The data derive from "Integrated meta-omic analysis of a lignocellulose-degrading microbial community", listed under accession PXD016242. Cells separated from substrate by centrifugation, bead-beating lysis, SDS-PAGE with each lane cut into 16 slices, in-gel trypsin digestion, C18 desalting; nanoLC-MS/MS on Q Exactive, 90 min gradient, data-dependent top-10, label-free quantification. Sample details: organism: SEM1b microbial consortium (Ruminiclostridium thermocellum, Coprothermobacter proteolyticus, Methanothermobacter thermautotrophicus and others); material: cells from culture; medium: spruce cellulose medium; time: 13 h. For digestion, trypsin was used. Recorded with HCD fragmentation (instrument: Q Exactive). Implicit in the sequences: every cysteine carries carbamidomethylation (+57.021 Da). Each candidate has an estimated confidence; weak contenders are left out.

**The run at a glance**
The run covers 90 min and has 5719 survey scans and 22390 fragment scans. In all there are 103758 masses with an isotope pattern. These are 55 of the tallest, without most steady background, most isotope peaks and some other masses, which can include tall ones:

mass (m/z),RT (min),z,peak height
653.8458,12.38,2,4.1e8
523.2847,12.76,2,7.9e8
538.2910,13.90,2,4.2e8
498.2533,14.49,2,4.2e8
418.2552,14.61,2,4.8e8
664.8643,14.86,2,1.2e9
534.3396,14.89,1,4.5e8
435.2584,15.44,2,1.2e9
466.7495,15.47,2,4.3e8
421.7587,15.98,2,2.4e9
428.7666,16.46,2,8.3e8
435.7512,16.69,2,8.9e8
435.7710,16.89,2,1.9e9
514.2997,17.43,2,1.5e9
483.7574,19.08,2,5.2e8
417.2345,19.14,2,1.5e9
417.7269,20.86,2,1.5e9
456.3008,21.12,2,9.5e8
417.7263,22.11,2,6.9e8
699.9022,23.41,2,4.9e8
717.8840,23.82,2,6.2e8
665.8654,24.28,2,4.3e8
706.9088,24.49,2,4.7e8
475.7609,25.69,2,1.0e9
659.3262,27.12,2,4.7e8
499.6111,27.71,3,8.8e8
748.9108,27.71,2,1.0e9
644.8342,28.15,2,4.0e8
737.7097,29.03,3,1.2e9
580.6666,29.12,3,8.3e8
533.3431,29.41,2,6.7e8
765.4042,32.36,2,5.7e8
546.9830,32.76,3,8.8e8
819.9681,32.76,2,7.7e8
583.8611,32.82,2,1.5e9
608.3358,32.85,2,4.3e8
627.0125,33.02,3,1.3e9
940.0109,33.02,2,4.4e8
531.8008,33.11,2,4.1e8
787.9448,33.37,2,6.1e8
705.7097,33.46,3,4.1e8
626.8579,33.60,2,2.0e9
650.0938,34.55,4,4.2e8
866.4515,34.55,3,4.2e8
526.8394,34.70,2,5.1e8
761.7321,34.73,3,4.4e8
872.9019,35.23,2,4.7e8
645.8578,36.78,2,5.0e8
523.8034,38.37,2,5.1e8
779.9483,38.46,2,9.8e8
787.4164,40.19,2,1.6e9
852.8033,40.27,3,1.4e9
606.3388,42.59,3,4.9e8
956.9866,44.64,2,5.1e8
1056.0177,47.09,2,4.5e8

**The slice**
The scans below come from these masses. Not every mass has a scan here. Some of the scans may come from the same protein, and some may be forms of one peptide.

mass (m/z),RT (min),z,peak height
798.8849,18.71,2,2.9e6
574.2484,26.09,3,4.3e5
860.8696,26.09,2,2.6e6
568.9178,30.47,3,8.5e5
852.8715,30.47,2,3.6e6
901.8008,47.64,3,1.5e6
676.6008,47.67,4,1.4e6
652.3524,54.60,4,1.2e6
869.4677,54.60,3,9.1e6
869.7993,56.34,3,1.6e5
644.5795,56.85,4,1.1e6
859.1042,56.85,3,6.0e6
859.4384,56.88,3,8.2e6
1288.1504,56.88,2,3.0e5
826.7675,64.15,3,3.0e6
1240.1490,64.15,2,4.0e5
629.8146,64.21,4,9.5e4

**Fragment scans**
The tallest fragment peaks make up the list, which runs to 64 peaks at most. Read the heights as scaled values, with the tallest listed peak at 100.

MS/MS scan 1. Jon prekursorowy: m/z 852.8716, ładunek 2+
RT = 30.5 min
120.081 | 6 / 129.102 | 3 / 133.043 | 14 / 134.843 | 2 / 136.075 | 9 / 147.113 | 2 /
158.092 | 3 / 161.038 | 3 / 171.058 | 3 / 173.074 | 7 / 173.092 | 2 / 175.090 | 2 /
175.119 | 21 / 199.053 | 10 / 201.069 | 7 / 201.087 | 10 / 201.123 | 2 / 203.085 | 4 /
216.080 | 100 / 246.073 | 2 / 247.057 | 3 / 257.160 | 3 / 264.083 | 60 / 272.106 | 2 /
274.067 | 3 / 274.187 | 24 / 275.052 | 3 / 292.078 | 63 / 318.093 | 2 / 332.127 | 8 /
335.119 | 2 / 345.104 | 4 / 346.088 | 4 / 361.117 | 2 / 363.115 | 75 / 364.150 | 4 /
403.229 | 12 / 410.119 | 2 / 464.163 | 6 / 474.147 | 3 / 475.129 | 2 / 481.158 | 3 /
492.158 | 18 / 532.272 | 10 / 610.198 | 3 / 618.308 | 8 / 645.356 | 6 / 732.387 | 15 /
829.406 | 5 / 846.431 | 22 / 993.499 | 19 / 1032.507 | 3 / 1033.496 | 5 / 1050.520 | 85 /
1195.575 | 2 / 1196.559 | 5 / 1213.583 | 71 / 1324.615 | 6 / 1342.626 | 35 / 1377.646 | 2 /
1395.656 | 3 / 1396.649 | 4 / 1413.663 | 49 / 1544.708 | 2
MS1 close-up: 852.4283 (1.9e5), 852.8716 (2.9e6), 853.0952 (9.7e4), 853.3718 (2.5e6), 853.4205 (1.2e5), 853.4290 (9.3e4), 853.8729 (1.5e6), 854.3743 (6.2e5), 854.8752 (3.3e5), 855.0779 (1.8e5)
Peak identities: 120.08 (Imm-F), 133.04 (a1), 136.08 (Imm-Y), 158.09 (y1-NH3), 173.09 (int AE-CO), 175.09 (int MA-CO), 175.12 (y1), 201.09 (int AE), 201.12 (int SL), 203.09 (int MA), 257.16 (y2-NH3), 264.08 (a2), 274.07 (b2-H2O), 274.19 (y2), 292.08 (b2), 332.13 (int MAE), 335.12 (a3), 345.10 (b3-H2O), 363.12 (b3), 364.15 (int AEY), 403.23 (y3), 464.16 (a4), 474.15 (b4-H2O), 492.16 (b4), 532.27 (y4), 645.36 (y5), 732.39 (y6), 829.41 (y7-NH3), 846.43 (y7), 993.50 (y8), 1032.51 (y9-H2O), 1033.50 (y9-NH3), 1050.52 (y9), 1195.58 (y10-H2O), 1196.56 (y10-NH3), 1213.58 (y10), 1324.62 (y11-H2O), 1342.63 (y11), 1395.66 (y12-H2O), 1396.65 (y12-H2O+i), 1413.66 (y12), 1544.71 (y13)
Proposed peptide: CMAEYGFNSLEEVR
Est. probability: 99%
Alternative assignments: none
From: GGGtGRT protein (Cthe_1767, A3DGA9, Acetivibrio thermocellus)

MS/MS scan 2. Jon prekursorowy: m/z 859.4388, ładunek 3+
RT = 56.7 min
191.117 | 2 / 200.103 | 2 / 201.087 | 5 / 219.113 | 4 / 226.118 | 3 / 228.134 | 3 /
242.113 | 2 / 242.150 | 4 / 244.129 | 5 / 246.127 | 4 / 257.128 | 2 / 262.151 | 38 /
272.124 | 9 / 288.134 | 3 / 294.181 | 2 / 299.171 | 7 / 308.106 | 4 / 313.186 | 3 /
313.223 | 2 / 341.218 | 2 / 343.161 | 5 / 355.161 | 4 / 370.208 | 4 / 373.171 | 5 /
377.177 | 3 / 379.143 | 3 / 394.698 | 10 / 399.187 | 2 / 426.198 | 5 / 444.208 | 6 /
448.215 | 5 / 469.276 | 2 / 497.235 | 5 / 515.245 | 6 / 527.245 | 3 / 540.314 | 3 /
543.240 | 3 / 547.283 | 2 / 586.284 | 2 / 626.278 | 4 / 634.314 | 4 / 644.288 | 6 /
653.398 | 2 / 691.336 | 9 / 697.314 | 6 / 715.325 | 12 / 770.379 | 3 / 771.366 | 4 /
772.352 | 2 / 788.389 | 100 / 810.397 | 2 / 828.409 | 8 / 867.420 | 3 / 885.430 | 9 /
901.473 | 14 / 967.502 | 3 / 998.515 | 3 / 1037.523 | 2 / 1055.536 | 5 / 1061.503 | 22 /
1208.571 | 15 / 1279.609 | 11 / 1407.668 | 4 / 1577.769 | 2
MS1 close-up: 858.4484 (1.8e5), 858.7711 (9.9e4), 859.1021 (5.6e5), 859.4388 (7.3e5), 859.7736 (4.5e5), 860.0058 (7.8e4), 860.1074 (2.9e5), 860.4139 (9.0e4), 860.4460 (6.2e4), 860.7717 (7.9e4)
Peak identities: 191.12 (int AF-CO), 200.10 (int QA), 201.09 (int AE), 219.11 (int AF), 226.12 (b3-H2O), 228.13 (int GIG), 242.11 (int PGS), 242.15 (int LQ), 244.13 (b3), 262.15 (y2), 272.12 (int AAE), 299.17 (int GLQ), 308.11 (int FC), 313.19 (int LQA), 341.22 (int IGIG), 343.16 (int AAEA), 355.16 (b4-H2O), 370.21 (int GLQA), 373.17 (b4), 377.18 (y3), 379.14 (int AFC), 394.70 (y8(2+)), 426.20 (b5-H2O), 444.21 (b5), 448.22 (y4), 497.24 (b6-H2O), 515.25 (b6), 527.25 (int PGSVAD), 547.28 (y5), 626.28 (b7-H2O), 634.31 (y6), 644.29 (b7), 691.34 (y7), 697.31 (b8-H2O), 715.33 (b8), 770.38 (y8-H2O), 771.37 (y8-NH3), 788.39 (y8), 810.40 (b9-H2O), 828.41 (b9), 867.42 (b10-H2O), 885.43 (b10), 901.47 (y9), 998.52 (b11), 1037.52 (b12-H2O), 1055.54 (b12), 1061.50 (y10), 1208.57 (y11), 1279.61 (y12), 1407.67 (y13), 1577.77 (y15)
Proposed peptide: TAAEAAEAIGIGLQAFCIPGSVADSR picked at isotope +1
Est. probability: 99%
Alternative assignments: none
From: GGGtGRT protein (Cthe_1767, A3DGA9, Acetivibrio thermocellus)

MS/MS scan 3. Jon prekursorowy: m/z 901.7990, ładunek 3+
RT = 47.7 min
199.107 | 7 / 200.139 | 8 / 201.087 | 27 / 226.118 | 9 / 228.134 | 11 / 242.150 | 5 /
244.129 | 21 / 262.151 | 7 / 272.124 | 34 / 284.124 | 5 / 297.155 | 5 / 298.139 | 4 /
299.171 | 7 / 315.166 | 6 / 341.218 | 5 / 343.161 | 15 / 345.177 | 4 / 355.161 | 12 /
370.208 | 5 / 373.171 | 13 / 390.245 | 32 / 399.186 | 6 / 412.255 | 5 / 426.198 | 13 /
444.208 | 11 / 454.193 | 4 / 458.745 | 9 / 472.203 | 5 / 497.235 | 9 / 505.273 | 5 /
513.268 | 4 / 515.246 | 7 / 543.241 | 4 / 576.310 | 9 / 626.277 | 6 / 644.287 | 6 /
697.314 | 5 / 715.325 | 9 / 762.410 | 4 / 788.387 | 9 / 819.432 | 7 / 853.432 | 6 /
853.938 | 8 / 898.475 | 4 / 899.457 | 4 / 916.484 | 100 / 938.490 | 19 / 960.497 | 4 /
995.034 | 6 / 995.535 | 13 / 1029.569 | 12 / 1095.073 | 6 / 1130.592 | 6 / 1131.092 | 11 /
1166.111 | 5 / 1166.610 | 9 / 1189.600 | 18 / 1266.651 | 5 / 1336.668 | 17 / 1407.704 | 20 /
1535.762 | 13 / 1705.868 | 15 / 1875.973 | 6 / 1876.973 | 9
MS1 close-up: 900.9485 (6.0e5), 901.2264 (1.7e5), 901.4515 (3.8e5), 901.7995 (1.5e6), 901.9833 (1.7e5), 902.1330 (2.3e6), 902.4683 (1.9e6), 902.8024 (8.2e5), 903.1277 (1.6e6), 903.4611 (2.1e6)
Peak identities: 201.09 (int AE), 226.12 (b3-H2O), 228.13 (int GIG), 242.15 (int LQ), 244.13 (b3), 272.12 (int AAE), 299.17 (int GLQ), 315.17 (int GSVA), 341.22 (int IGIG), 343.16 (int AAEA), 345.18 (a4), 355.16 (b4-H2O), 370.21 (int GLQA), 373.17 (b4), 390.25 (y3), 412.26 (int IGLQ), 426.20 (b5-H2O), 444.21 (b5), 458.75 (y9(2+)), 497.24 (b6-H2O), 505.27 (y4), 515.25 (b6), 576.31 (y5), 626.28 (b7-H2O), 644.29 (b7), 697.31 (b8-H2O), 715.33 (b8), 762.41 (y7), 819.43 (y8), 853.43 (y16(2+)), 853.94 (y16(2+)+i), 898.48 (y9-H2O), 899.46 (y9-NH3), 916.48 (y9), 938.49 (y18(2+)), 995.03 (y19(2+)), 995.54 (y19(2+)+i), 1029.57 (y10), 1095.07 (y21(2+)), 1130.59 (y22(2+)), 1131.09 (y22(2+)+i), 1166.11 (y23(2+)), 1166.61 (y23(2+)+i), 1189.60 (y11), 1336.67 (y12), 1407.70 (y13), 1535.76 (y14), 1705.87 (y16), 1875.97 (y18), 1876.97 (y18+i)
Proposed peptide: TAAEAAEAIGIGLQAFCIPGSVADSRK
Est. probability: 99%
Alternative assignments: none
From: GGGtGRT protein (Cthe_1767, A3DGA9, Acetivibrio thermocellus)

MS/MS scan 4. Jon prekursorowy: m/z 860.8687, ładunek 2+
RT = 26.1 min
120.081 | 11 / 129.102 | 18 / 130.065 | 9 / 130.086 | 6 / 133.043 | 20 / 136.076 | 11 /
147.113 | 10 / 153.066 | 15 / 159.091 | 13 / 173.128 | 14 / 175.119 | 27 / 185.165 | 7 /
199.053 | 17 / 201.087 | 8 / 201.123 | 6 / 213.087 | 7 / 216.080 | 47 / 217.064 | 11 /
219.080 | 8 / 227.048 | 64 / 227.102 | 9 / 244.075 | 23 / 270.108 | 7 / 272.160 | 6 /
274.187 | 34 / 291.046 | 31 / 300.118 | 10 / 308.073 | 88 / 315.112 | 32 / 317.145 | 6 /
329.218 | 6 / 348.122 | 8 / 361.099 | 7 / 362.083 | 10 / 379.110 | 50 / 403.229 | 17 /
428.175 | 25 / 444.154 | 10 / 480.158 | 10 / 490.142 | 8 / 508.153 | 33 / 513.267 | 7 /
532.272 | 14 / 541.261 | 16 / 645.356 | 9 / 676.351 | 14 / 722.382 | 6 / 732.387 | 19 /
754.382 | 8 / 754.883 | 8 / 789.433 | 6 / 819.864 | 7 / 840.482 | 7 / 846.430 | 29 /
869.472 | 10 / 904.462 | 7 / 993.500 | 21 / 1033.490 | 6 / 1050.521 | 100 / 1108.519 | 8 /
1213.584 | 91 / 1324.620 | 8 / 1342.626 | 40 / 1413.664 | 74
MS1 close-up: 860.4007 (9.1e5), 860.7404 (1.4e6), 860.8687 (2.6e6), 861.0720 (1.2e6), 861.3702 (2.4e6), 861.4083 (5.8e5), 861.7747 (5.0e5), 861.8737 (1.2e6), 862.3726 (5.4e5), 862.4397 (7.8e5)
Relative to scan 1, this peptide measures about 15.99 Da heavier. Shared peaks include that scan's y5, y6, y7, y8, y9, y10, y11 and y12. Moved by the same mass: scan 1's b2 to 308.07, b3 to 379.11, b4 to 508.15.
Peak identities: 120.08 (Imm-F), 133.04 (a1), 136.08 (Imm-Y), 173.13 (int SL-CO), 175.12 (y1), 201.09 (int AE), 201.12 (int SL), 219.08 (int M[+15.9949]A), 244.08 (b2-CH4SO), 274.19 (y2), 308.07 (b2), 315.11 (b3-CH4SO), 348.12 (int M[+15.9949]AE), 361.10 (b3-H2O), 379.11 (b3), 403.23 (y3), 444.15 (b4-CH4SO), 480.16 (a4), 490.14 (b4-H2O), 508.15 (b4), 532.27 (y4), 645.36 (y5), 732.39 (y6), 846.43 (y7), 993.50 (y8), 1033.49 (y9-NH3), 1050.52 (y9), 1213.58 (y10), 1324.62 (y11-H2O), 1342.63 (y11), 1413.66 (y12)
Proposed peptide: CM[+15.9949]AEYGFNSLEEVR
Est. probability: 99%
Alternative assignments: none
From: GGGtGRT protein (Cthe_1767, A3DGA9, Acetivibrio thermocellus)
Likely also present: KTVPSDQIPDGWM[+15.9949]GM[+15.9949]DIGEETIK [z=3] - 147.11 (y1), 329.22 (b3), 676.35 (y6), 789.43 (y7), 869.47 (b8), 904.46 (y8), 1108.52 (y10)

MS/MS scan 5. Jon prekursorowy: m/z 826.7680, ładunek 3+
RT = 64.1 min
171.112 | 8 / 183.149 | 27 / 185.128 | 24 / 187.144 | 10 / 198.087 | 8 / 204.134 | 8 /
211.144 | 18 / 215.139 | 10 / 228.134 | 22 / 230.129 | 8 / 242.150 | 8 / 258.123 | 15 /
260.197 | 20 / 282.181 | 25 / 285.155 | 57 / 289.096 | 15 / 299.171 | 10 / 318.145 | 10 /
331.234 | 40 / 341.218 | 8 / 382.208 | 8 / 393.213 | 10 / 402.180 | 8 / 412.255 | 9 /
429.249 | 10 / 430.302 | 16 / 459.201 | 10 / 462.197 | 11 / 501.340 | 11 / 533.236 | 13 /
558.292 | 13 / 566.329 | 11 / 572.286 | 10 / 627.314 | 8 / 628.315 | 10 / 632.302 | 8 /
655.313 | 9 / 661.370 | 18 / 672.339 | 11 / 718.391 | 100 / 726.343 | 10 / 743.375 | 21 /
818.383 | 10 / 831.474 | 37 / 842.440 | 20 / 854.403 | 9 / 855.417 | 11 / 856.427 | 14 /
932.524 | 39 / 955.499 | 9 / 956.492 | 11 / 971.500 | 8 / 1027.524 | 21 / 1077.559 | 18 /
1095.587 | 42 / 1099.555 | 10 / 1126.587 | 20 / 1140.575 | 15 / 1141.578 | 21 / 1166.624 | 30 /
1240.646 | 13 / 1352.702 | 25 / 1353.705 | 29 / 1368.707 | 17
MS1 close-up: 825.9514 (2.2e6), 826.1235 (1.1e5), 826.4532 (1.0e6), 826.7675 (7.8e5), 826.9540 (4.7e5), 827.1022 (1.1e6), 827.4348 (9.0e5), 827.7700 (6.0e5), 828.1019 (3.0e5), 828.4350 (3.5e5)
Peak identities: 171.11 (int AV), 183.15 (int PI-CO), 185.13 (int IA), 187.14 (int TL-CO), 211.14 (int PI), 215.14 (int TL), 228.13 (int VQ), 230.13 (int WA-CO), 242.15 (int AVA), 258.12 (int WA), 260.20 (y2), 282.18 (int PIA), 285.16 (b3), 289.10 (int GCA), 331.23 (y3), 382.21 (b4), 402.18 (int LGCA), 429.25 (int PIAF), 430.30 (y4), 462.20 (int AFEN), 501.34 (y5), 558.29 (int PIAFE), 566.33 (b6), 661.37 (y6), 672.34 (int PIAFEN), 718.39 (y7), 831.47 (y8), 842.44 (b8), 932.52 (y9), 1027.52 (b10), 1095.59 (y10), 1126.59 (b11), 1166.62 (y11), 1352.70 (y12), 1353.71 (y12+i)
Proposed peptide: GVQPIAFENAVWAYTLGCAVALK
Est. probability: 99%
Alternative assignments: none
From: GGGtGRT protein (Cthe_1767, A3DGA9, Acetivibrio thermocellus)

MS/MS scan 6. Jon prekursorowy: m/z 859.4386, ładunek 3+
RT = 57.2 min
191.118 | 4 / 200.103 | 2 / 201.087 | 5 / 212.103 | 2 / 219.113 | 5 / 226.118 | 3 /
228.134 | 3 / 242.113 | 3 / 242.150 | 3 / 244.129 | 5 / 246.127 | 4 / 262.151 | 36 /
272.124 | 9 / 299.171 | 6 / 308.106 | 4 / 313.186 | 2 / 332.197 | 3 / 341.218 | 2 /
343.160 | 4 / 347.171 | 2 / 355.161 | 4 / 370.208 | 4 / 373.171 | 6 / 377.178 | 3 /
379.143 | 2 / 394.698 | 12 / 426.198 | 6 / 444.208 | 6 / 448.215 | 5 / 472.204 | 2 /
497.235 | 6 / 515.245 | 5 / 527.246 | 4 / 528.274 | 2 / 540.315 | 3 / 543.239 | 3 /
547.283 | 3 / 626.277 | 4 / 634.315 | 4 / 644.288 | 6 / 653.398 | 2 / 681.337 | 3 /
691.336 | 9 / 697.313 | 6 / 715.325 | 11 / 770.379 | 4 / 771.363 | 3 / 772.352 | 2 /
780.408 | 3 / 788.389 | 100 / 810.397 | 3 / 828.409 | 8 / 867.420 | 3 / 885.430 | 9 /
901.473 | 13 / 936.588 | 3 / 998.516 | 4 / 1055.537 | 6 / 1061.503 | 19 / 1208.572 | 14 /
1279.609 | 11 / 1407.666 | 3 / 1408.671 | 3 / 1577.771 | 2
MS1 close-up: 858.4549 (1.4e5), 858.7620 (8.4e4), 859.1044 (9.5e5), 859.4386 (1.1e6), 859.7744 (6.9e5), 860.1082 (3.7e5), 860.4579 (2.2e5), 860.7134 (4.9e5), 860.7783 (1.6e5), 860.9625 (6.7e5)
Peak identities: 191.12 (int AF-CO), 200.10 (int QA), 201.09 (int AE), 219.11 (int AF), 226.12 (b3-H2O), 228.13 (int GIG), 242.11 (int PGS), 242.15 (int LQ), 244.13 (b3), 262.15 (y2), 272.12 (int AAE), 299.17 (int GLQ), 308.11 (int FC), 313.19 (int LQA), 341.22 (int IGIG), 343.16 (int AAEA), 347.17 (int QAF), 355.16 (b4-H2O), 370.21 (int GLQA), 373.17 (b4), 377.18 (y3), 379.14 (int AFC), 394.70 (y8(2+)), 426.20 (b5-H2O), 444.21 (b5), 448.22 (y4), 497.24 (b6-H2O), 515.25 (b6), 527.25 (int PGSVAD), 547.28 (y5), 626.28 (b7-H2O), 634.32 (y6), 644.29 (b7), 691.34 (y7), 697.31 (b8-H2O), 715.33 (b8), 770.38 (y8-H2O), 771.36 (y8-NH3), 788.39 (y8), 810.40 (b9-H2O), 828.41 (b9), 867.42 (b10-H2O), 885.43 (b10), 901.47 (y9), 998.52 (b11), 1055.54 (b12), 1061.50 (y10), 1208.57 (y11), 1279.61 (y12), 1407.67 (y13), 1408.67 (y13+i), 1577.77 (y15)
Proposed peptide: TAAEAAEAIGIGLQAFCIPGSVADSR picked at isotope +1
Est. probability: 99%
Alternative assignments: none
From: GGGtGRT protein (Cthe_1767, A3DGA9, Acetivibrio thermocellus)

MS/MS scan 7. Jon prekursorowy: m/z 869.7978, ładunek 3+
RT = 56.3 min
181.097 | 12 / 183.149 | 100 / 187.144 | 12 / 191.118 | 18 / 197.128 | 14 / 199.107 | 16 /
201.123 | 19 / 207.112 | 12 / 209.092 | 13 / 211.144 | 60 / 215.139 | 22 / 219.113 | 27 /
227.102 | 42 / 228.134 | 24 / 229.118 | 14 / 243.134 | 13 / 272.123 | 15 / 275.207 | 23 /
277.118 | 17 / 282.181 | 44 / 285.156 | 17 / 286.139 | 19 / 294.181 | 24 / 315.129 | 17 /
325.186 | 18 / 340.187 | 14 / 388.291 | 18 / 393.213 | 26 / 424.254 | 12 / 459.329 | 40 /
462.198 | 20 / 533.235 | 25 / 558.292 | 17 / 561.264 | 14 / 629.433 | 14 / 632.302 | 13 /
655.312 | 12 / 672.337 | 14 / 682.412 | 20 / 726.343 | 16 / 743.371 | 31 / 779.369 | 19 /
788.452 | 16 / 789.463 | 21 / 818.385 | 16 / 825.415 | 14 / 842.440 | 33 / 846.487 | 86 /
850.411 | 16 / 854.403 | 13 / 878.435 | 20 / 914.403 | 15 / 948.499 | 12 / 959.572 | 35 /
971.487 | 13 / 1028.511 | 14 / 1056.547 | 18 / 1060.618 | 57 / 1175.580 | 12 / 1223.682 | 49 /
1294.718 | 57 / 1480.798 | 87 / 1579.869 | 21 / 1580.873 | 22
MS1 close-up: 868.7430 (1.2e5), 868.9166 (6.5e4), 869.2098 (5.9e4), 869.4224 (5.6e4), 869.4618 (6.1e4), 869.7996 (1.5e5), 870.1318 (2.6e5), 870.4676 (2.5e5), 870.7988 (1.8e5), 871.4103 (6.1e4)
Peak identities: 275.21 (y2), 282.18 (int PIA), 285.16 (b3), 315.13 (int ENA), 325.19 (int VQP), 388.29 (y3), 459.33 (y4), 462.20 (int AFEN), 558.29 (int PIAFE), 629.43 (y6), 672.34 (int PIAFEN), 789.46 (y7), 825.42 (b8-NH3), 842.44 (b8), 846.49 (y8), 959.57 (y9), 1056.55 (y19(2+)), 1060.62 (y10), 1223.68 (y11), 1294.72 (y12), 1480.80 (y13), 1579.87 (y14), 1580.87 (y14+i)
Proposed peptide: GVQPIAFENAVWAYTLGCAVALKK picked at isotope +1
Est. probability: 85%
Alternative assignments: none
From: GGGtGRT protein (Cthe_1767, A3DGA9, Acetivibrio thermocellus)

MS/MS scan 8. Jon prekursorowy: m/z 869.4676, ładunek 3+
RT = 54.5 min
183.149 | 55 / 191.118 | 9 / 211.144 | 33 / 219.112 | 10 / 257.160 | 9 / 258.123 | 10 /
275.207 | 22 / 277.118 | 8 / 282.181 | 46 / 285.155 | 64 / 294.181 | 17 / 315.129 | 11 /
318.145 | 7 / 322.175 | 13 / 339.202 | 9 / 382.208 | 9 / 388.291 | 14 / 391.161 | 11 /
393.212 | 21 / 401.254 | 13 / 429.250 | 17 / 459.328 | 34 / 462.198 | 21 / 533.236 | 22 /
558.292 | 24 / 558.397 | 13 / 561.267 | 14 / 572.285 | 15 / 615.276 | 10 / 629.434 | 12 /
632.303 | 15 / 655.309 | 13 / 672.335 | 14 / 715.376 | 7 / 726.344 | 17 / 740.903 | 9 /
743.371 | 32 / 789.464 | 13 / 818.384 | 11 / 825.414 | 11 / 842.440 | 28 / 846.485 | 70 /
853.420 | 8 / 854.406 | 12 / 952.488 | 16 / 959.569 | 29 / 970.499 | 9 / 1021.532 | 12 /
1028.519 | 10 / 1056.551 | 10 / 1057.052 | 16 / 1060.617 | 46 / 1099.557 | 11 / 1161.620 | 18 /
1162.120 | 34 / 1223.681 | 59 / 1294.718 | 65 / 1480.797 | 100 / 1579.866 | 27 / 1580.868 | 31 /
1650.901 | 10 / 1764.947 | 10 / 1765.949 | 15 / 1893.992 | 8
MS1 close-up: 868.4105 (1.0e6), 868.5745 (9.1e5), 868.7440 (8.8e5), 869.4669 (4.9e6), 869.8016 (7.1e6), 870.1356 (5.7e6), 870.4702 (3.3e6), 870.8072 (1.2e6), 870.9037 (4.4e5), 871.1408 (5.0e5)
Relative to scan 5, the neutral mass is about 128.10 Da heavier. Recurring here: that scan's b3, b4 and b8. Shifted by that mass: scan 5's y2 to 388.29 (y3 here), y3 to 459.33 (y4 here), y4 to 558.40 (y5 here), y5 to 629.43 (y6 here), y6 to 789.46 (y7 here).
Peak identities: 183.15 (int PI-CO), 191.12 (int AF-CO), 211.14 (int PI), 219.11 (int AF), 257.16 (a3), 258.12 (int WA), 275.21 (y2), 277.12 (int FE), 282.18 (int PIA), 285.16 (b3), 315.13 (int ENA), 339.20 (int QPI), 382.21 (b4), 388.29 (y3), 391.16 (int FEN), 429.25 (int PIAF), 459.33 (y4), 462.20 (int AFEN), 558.29 (int PIAFE), 558.40 (y5), 629.43 (y6), 672.34 (int PIAFEN), 740.90 (y13(2+)), 789.46 (y7), 825.41 (b8-NH3), 842.44 (b8), 846.49 (y8), 959.57 (y9), 1056.55 (y19(2+)), 1057.05 (y19(2+)+i), 1060.62 (y10), 1161.62 (y21(2+)), 1162.12 (y21(2+)+i), 1223.68 (y11), 1294.72 (y12), 1480.80 (y13), 1579.87 (y14), 1580.87 (y14+i), 1650.90 (y15), 1764.95 (y16), 1765.95 (y16+i), 1893.99 (y17)
Proposed peptide: GVQPIAFENAVWAYTLGCAVALKK
Est. probability: 99%
Alternative assignments: none
From: GGGtGRT protein (Cthe_1767, A3DGA9, Acetivibrio thermocellus)

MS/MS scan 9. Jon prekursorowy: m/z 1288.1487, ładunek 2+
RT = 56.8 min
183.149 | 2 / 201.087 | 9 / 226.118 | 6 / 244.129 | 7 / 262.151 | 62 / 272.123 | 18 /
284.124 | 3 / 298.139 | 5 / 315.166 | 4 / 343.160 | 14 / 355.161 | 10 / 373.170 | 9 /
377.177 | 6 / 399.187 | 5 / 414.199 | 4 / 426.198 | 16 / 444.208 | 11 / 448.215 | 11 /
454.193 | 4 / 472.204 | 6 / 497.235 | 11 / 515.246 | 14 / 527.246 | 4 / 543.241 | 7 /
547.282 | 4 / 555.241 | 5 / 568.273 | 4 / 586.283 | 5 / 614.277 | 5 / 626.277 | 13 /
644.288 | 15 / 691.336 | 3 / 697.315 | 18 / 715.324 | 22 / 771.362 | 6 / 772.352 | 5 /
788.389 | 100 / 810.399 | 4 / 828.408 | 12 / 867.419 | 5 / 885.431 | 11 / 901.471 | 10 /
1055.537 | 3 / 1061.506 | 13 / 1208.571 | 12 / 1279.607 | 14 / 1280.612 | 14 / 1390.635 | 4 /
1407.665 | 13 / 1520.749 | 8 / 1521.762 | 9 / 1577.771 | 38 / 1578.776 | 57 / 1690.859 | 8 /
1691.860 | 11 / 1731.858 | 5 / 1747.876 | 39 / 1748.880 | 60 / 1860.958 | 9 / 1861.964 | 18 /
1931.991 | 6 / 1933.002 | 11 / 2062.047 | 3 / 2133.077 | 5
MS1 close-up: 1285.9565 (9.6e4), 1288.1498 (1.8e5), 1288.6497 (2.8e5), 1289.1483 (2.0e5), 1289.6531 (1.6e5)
Against scan 3, the neutral mass is about 128.09 Da lighter. Shared peaks include that scan's b3, b4, b5, b6, b7 and b8. Shifted by that mass: scan 3's y3 to 262.15 (y2 here), y4 to 377.18 (y3 here), y5 to 448.22 (y4 here), y8 to 691.34 (y7 here), y9 to 788.39 (y8 here).
Peak identities: 201.09 (int AE), 226.12 (b3-H2O), 244.13 (b3), 262.15 (y2), 272.12 (int AAE), 315.17 (int GSVA), 343.16 (int AAEA), 355.16 (b4-H2O), 373.17 (b4), 377.18 (y3), 426.20 (b5-H2O), 444.21 (b5), 448.22 (y4), 497.24 (b6-H2O), 515.25 (b6), 527.25 (int PGSVAD), 547.28 (y5), 626.28 (b7-H2O), 644.29 (b7), 691.34 (y7), 697.32 (b8-H2O), 715.32 (b8), 771.36 (y8-NH3), 788.39 (y8), 810.40 (b9-H2O), 828.41 (b9), 867.42 (b10-H2O), 885.43 (b10), 901.47 (y9), 1055.54 (b12), 1061.51 (y10), 1208.57 (y11), 1279.61 (y12), 1280.61 (y12+i), 1390.64 (y13-NH3), 1407.67 (y13), 1520.75 (y14), 1521.76 (y14+i), 1577.77 (y15), 1578.78 (y15+i), 1690.86 (y16), 1691.86 (y16+i), 1747.88 (y17), 1748.88 (y17+i), 1860.96 (y18), 1861.96 (y18+i), 1931.99 (y19), 1933.00 (y19+i)
Proposed peptide: TAAEAAEAIGIGLQAFCIPGSVADSR
Est. probability: 99%
Alternative assignments: none
From: GGGtGRT protein (Cthe_1767, A3DGA9, Acetivibrio thermocellus)

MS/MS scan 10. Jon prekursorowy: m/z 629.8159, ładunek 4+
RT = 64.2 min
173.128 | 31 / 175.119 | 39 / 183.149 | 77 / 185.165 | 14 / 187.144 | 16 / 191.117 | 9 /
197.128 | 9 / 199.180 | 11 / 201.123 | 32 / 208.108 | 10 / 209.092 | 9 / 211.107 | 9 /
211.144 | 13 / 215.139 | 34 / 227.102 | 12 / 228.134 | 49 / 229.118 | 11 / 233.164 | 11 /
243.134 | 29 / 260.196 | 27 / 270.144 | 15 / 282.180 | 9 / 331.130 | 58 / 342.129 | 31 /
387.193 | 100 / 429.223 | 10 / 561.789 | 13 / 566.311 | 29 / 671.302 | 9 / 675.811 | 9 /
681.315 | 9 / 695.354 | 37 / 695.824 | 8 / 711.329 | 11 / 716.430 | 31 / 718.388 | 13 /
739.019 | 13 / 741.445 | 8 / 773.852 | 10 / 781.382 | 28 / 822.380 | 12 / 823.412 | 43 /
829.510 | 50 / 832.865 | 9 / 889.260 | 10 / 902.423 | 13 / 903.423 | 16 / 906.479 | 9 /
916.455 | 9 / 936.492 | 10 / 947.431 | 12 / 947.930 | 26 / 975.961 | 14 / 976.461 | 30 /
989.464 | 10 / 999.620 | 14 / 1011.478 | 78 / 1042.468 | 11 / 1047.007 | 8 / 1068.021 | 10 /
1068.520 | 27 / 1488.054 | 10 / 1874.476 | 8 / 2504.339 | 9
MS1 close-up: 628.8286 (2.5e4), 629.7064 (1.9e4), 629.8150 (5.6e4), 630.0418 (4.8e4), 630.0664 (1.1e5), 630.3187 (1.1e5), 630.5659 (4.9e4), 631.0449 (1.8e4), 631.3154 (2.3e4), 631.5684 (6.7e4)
Peak identities: 260.20 (y2), 718.39 (y7), 902.42 (y16(2+)), 975.96 (y17(2+)), 976.46 (y17(2+)+i), 1011.48 (y18(2+)), 1068.02 (y19(2+))
Proposed peptide: GVQPIAFENAVWAYTLGCAVALK plus a potassium ion in place of a proton (+37.956 Da), site not determined
Est. probability: 40%
Alternative assignments: none
From: GGGtGRT protein (Cthe_1767, A3DGA9, Acetivibrio thermocellus), if the peptide is right

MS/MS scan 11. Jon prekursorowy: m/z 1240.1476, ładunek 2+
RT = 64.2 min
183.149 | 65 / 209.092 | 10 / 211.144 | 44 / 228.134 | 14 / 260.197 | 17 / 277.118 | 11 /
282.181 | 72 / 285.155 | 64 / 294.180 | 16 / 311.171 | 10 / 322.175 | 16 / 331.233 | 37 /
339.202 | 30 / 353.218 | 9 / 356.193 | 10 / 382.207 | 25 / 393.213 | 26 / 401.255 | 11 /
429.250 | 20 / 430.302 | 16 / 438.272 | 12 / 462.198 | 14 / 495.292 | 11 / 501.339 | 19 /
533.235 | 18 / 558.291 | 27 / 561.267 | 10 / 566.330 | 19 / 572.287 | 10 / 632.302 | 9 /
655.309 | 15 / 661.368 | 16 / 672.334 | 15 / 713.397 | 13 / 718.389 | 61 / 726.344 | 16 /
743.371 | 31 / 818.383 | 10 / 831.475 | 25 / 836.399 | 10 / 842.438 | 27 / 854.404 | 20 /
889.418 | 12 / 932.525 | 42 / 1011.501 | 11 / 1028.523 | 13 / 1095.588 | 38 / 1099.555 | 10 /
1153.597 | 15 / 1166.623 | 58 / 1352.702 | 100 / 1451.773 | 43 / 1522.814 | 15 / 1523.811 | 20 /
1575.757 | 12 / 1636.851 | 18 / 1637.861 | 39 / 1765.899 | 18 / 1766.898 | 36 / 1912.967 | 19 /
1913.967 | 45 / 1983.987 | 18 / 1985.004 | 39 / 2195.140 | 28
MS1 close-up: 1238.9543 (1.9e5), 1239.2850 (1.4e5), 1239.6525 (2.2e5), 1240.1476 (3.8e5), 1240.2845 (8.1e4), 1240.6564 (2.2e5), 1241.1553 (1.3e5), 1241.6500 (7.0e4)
Peak identities: 183.15 (int PI-CO), 211.14 (int PI), 228.13 (int VQ), 260.20 (y2), 277.12 (int FE), 282.18 (int PIA), 285.16 (b3), 331.23 (y3), 339.20 (int QPI), 382.21 (b4), 429.25 (int PIAF), 430.30 (y4), 438.27 (int VQPI), 462.20 (int AFEN), 495.29 (b5), 501.34 (y5), 558.29 (int PIAFE), 566.33 (b6), 661.37 (y6), 672.33 (int PIAFEN), 713.40 (b7), 718.39 (y7), 831.48 (y8), 842.44 (b8), 932.53 (y9), 1095.59 (y10), 1166.62 (y11), 1352.70 (y12), 1451.77 (y13), 1522.81 (y14), 1523.81 (y14+i), 1636.85 (y15), 1637.86 (y15+i), 1765.90 (y16), 1766.90 (y16+i), 1912.97 (y17), 1913.97 (y17+i), 1983.99 (y18), 1985.00 (y18+i)
Proposed peptide: GVQPIAFENAVWAYTLGCAVALK picked at isotope +1
Est. probability: 99%
Alternative assignments: none
From: GGGtGRT protein (Cthe_1767, A3DGA9, Acetivibrio thermocellus)

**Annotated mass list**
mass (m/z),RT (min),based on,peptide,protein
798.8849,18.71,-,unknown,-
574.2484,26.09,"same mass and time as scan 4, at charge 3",CM[+15.9949]AEYGFNSLEEVR,GGGtGRT protein (A3DGA9)
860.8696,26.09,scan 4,CM[+15.9949]AEYGFNSLEEVR,GGGtGRT protein (A3DGA9)
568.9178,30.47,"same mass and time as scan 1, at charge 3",CMAEYGFNSLEEVR,GGGtGRT protein (A3DGA9)
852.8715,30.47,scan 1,CMAEYGFNSLEEVR,GGGtGRT protein (A3DGA9)
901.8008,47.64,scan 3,TAAEAAEAIGIGLQAFCIPGSVADSRK,GGGtGRT protein (A3DGA9)
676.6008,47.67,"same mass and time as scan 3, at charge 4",TAAEAAEAIGIGLQAFCIPGSVADSRK,GGGtGRT protein (A3DGA9)
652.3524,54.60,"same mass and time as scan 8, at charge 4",GVQPIAFENAVWAYTLGCAVALKK,GGGtGRT protein (A3DGA9)
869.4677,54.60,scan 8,GVQPIAFENAVWAYTLGCAVALKK,GGGtGRT protein (A3DGA9)
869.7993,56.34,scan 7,GVQPIAFENAVWAYTLGCAVALKK picked at isotope +1,GGGtGRT protein (A3DGA9)
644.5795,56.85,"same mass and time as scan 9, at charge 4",TAAEAAEAIGIGLQAFCIPGSVADSR,GGGtGRT protein (A3DGA9)
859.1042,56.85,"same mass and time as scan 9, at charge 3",TAAEAAEAIGIGLQAFCIPGSVADSR,GGGtGRT protein (A3DGA9)
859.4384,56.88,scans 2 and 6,TAAEAAEAIGIGLQAFCIPGSVADSR picked at isotope +1,GGGtGRT protein (A3DGA9)
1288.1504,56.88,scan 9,TAAEAAEAIGIGLQAFCIPGSVADSR,GGGtGRT protein (A3DGA9)
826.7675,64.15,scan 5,GVQPIAFENAVWAYTLGCAVALK,GGGtGRT protein (A3DGA9)
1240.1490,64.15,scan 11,GVQPIAFENAVWAYTLGCAVALK picked at isotope +1,GGGtGRT protein (A3DGA9)
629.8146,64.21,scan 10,GVQPIAFENAVWAYTLGCAVALK with a potassium ion in place of a proton (+37.956 Da) (unlocalised) (only a guess),"GGGtGRT protein (A3DGA9), if the peptide is right"

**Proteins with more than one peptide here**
- Scans 1, 2, 3, 4, 5, 6, 7, 8, 9 and 11: 5 peptides of GGGtGRT protein (Cthe_1767, A3DGA9, Acetivibrio thermocellus). These scans cover residues 17-30, 46-69 and 73-99 of its 333 residues. Scan 10 may belong here too.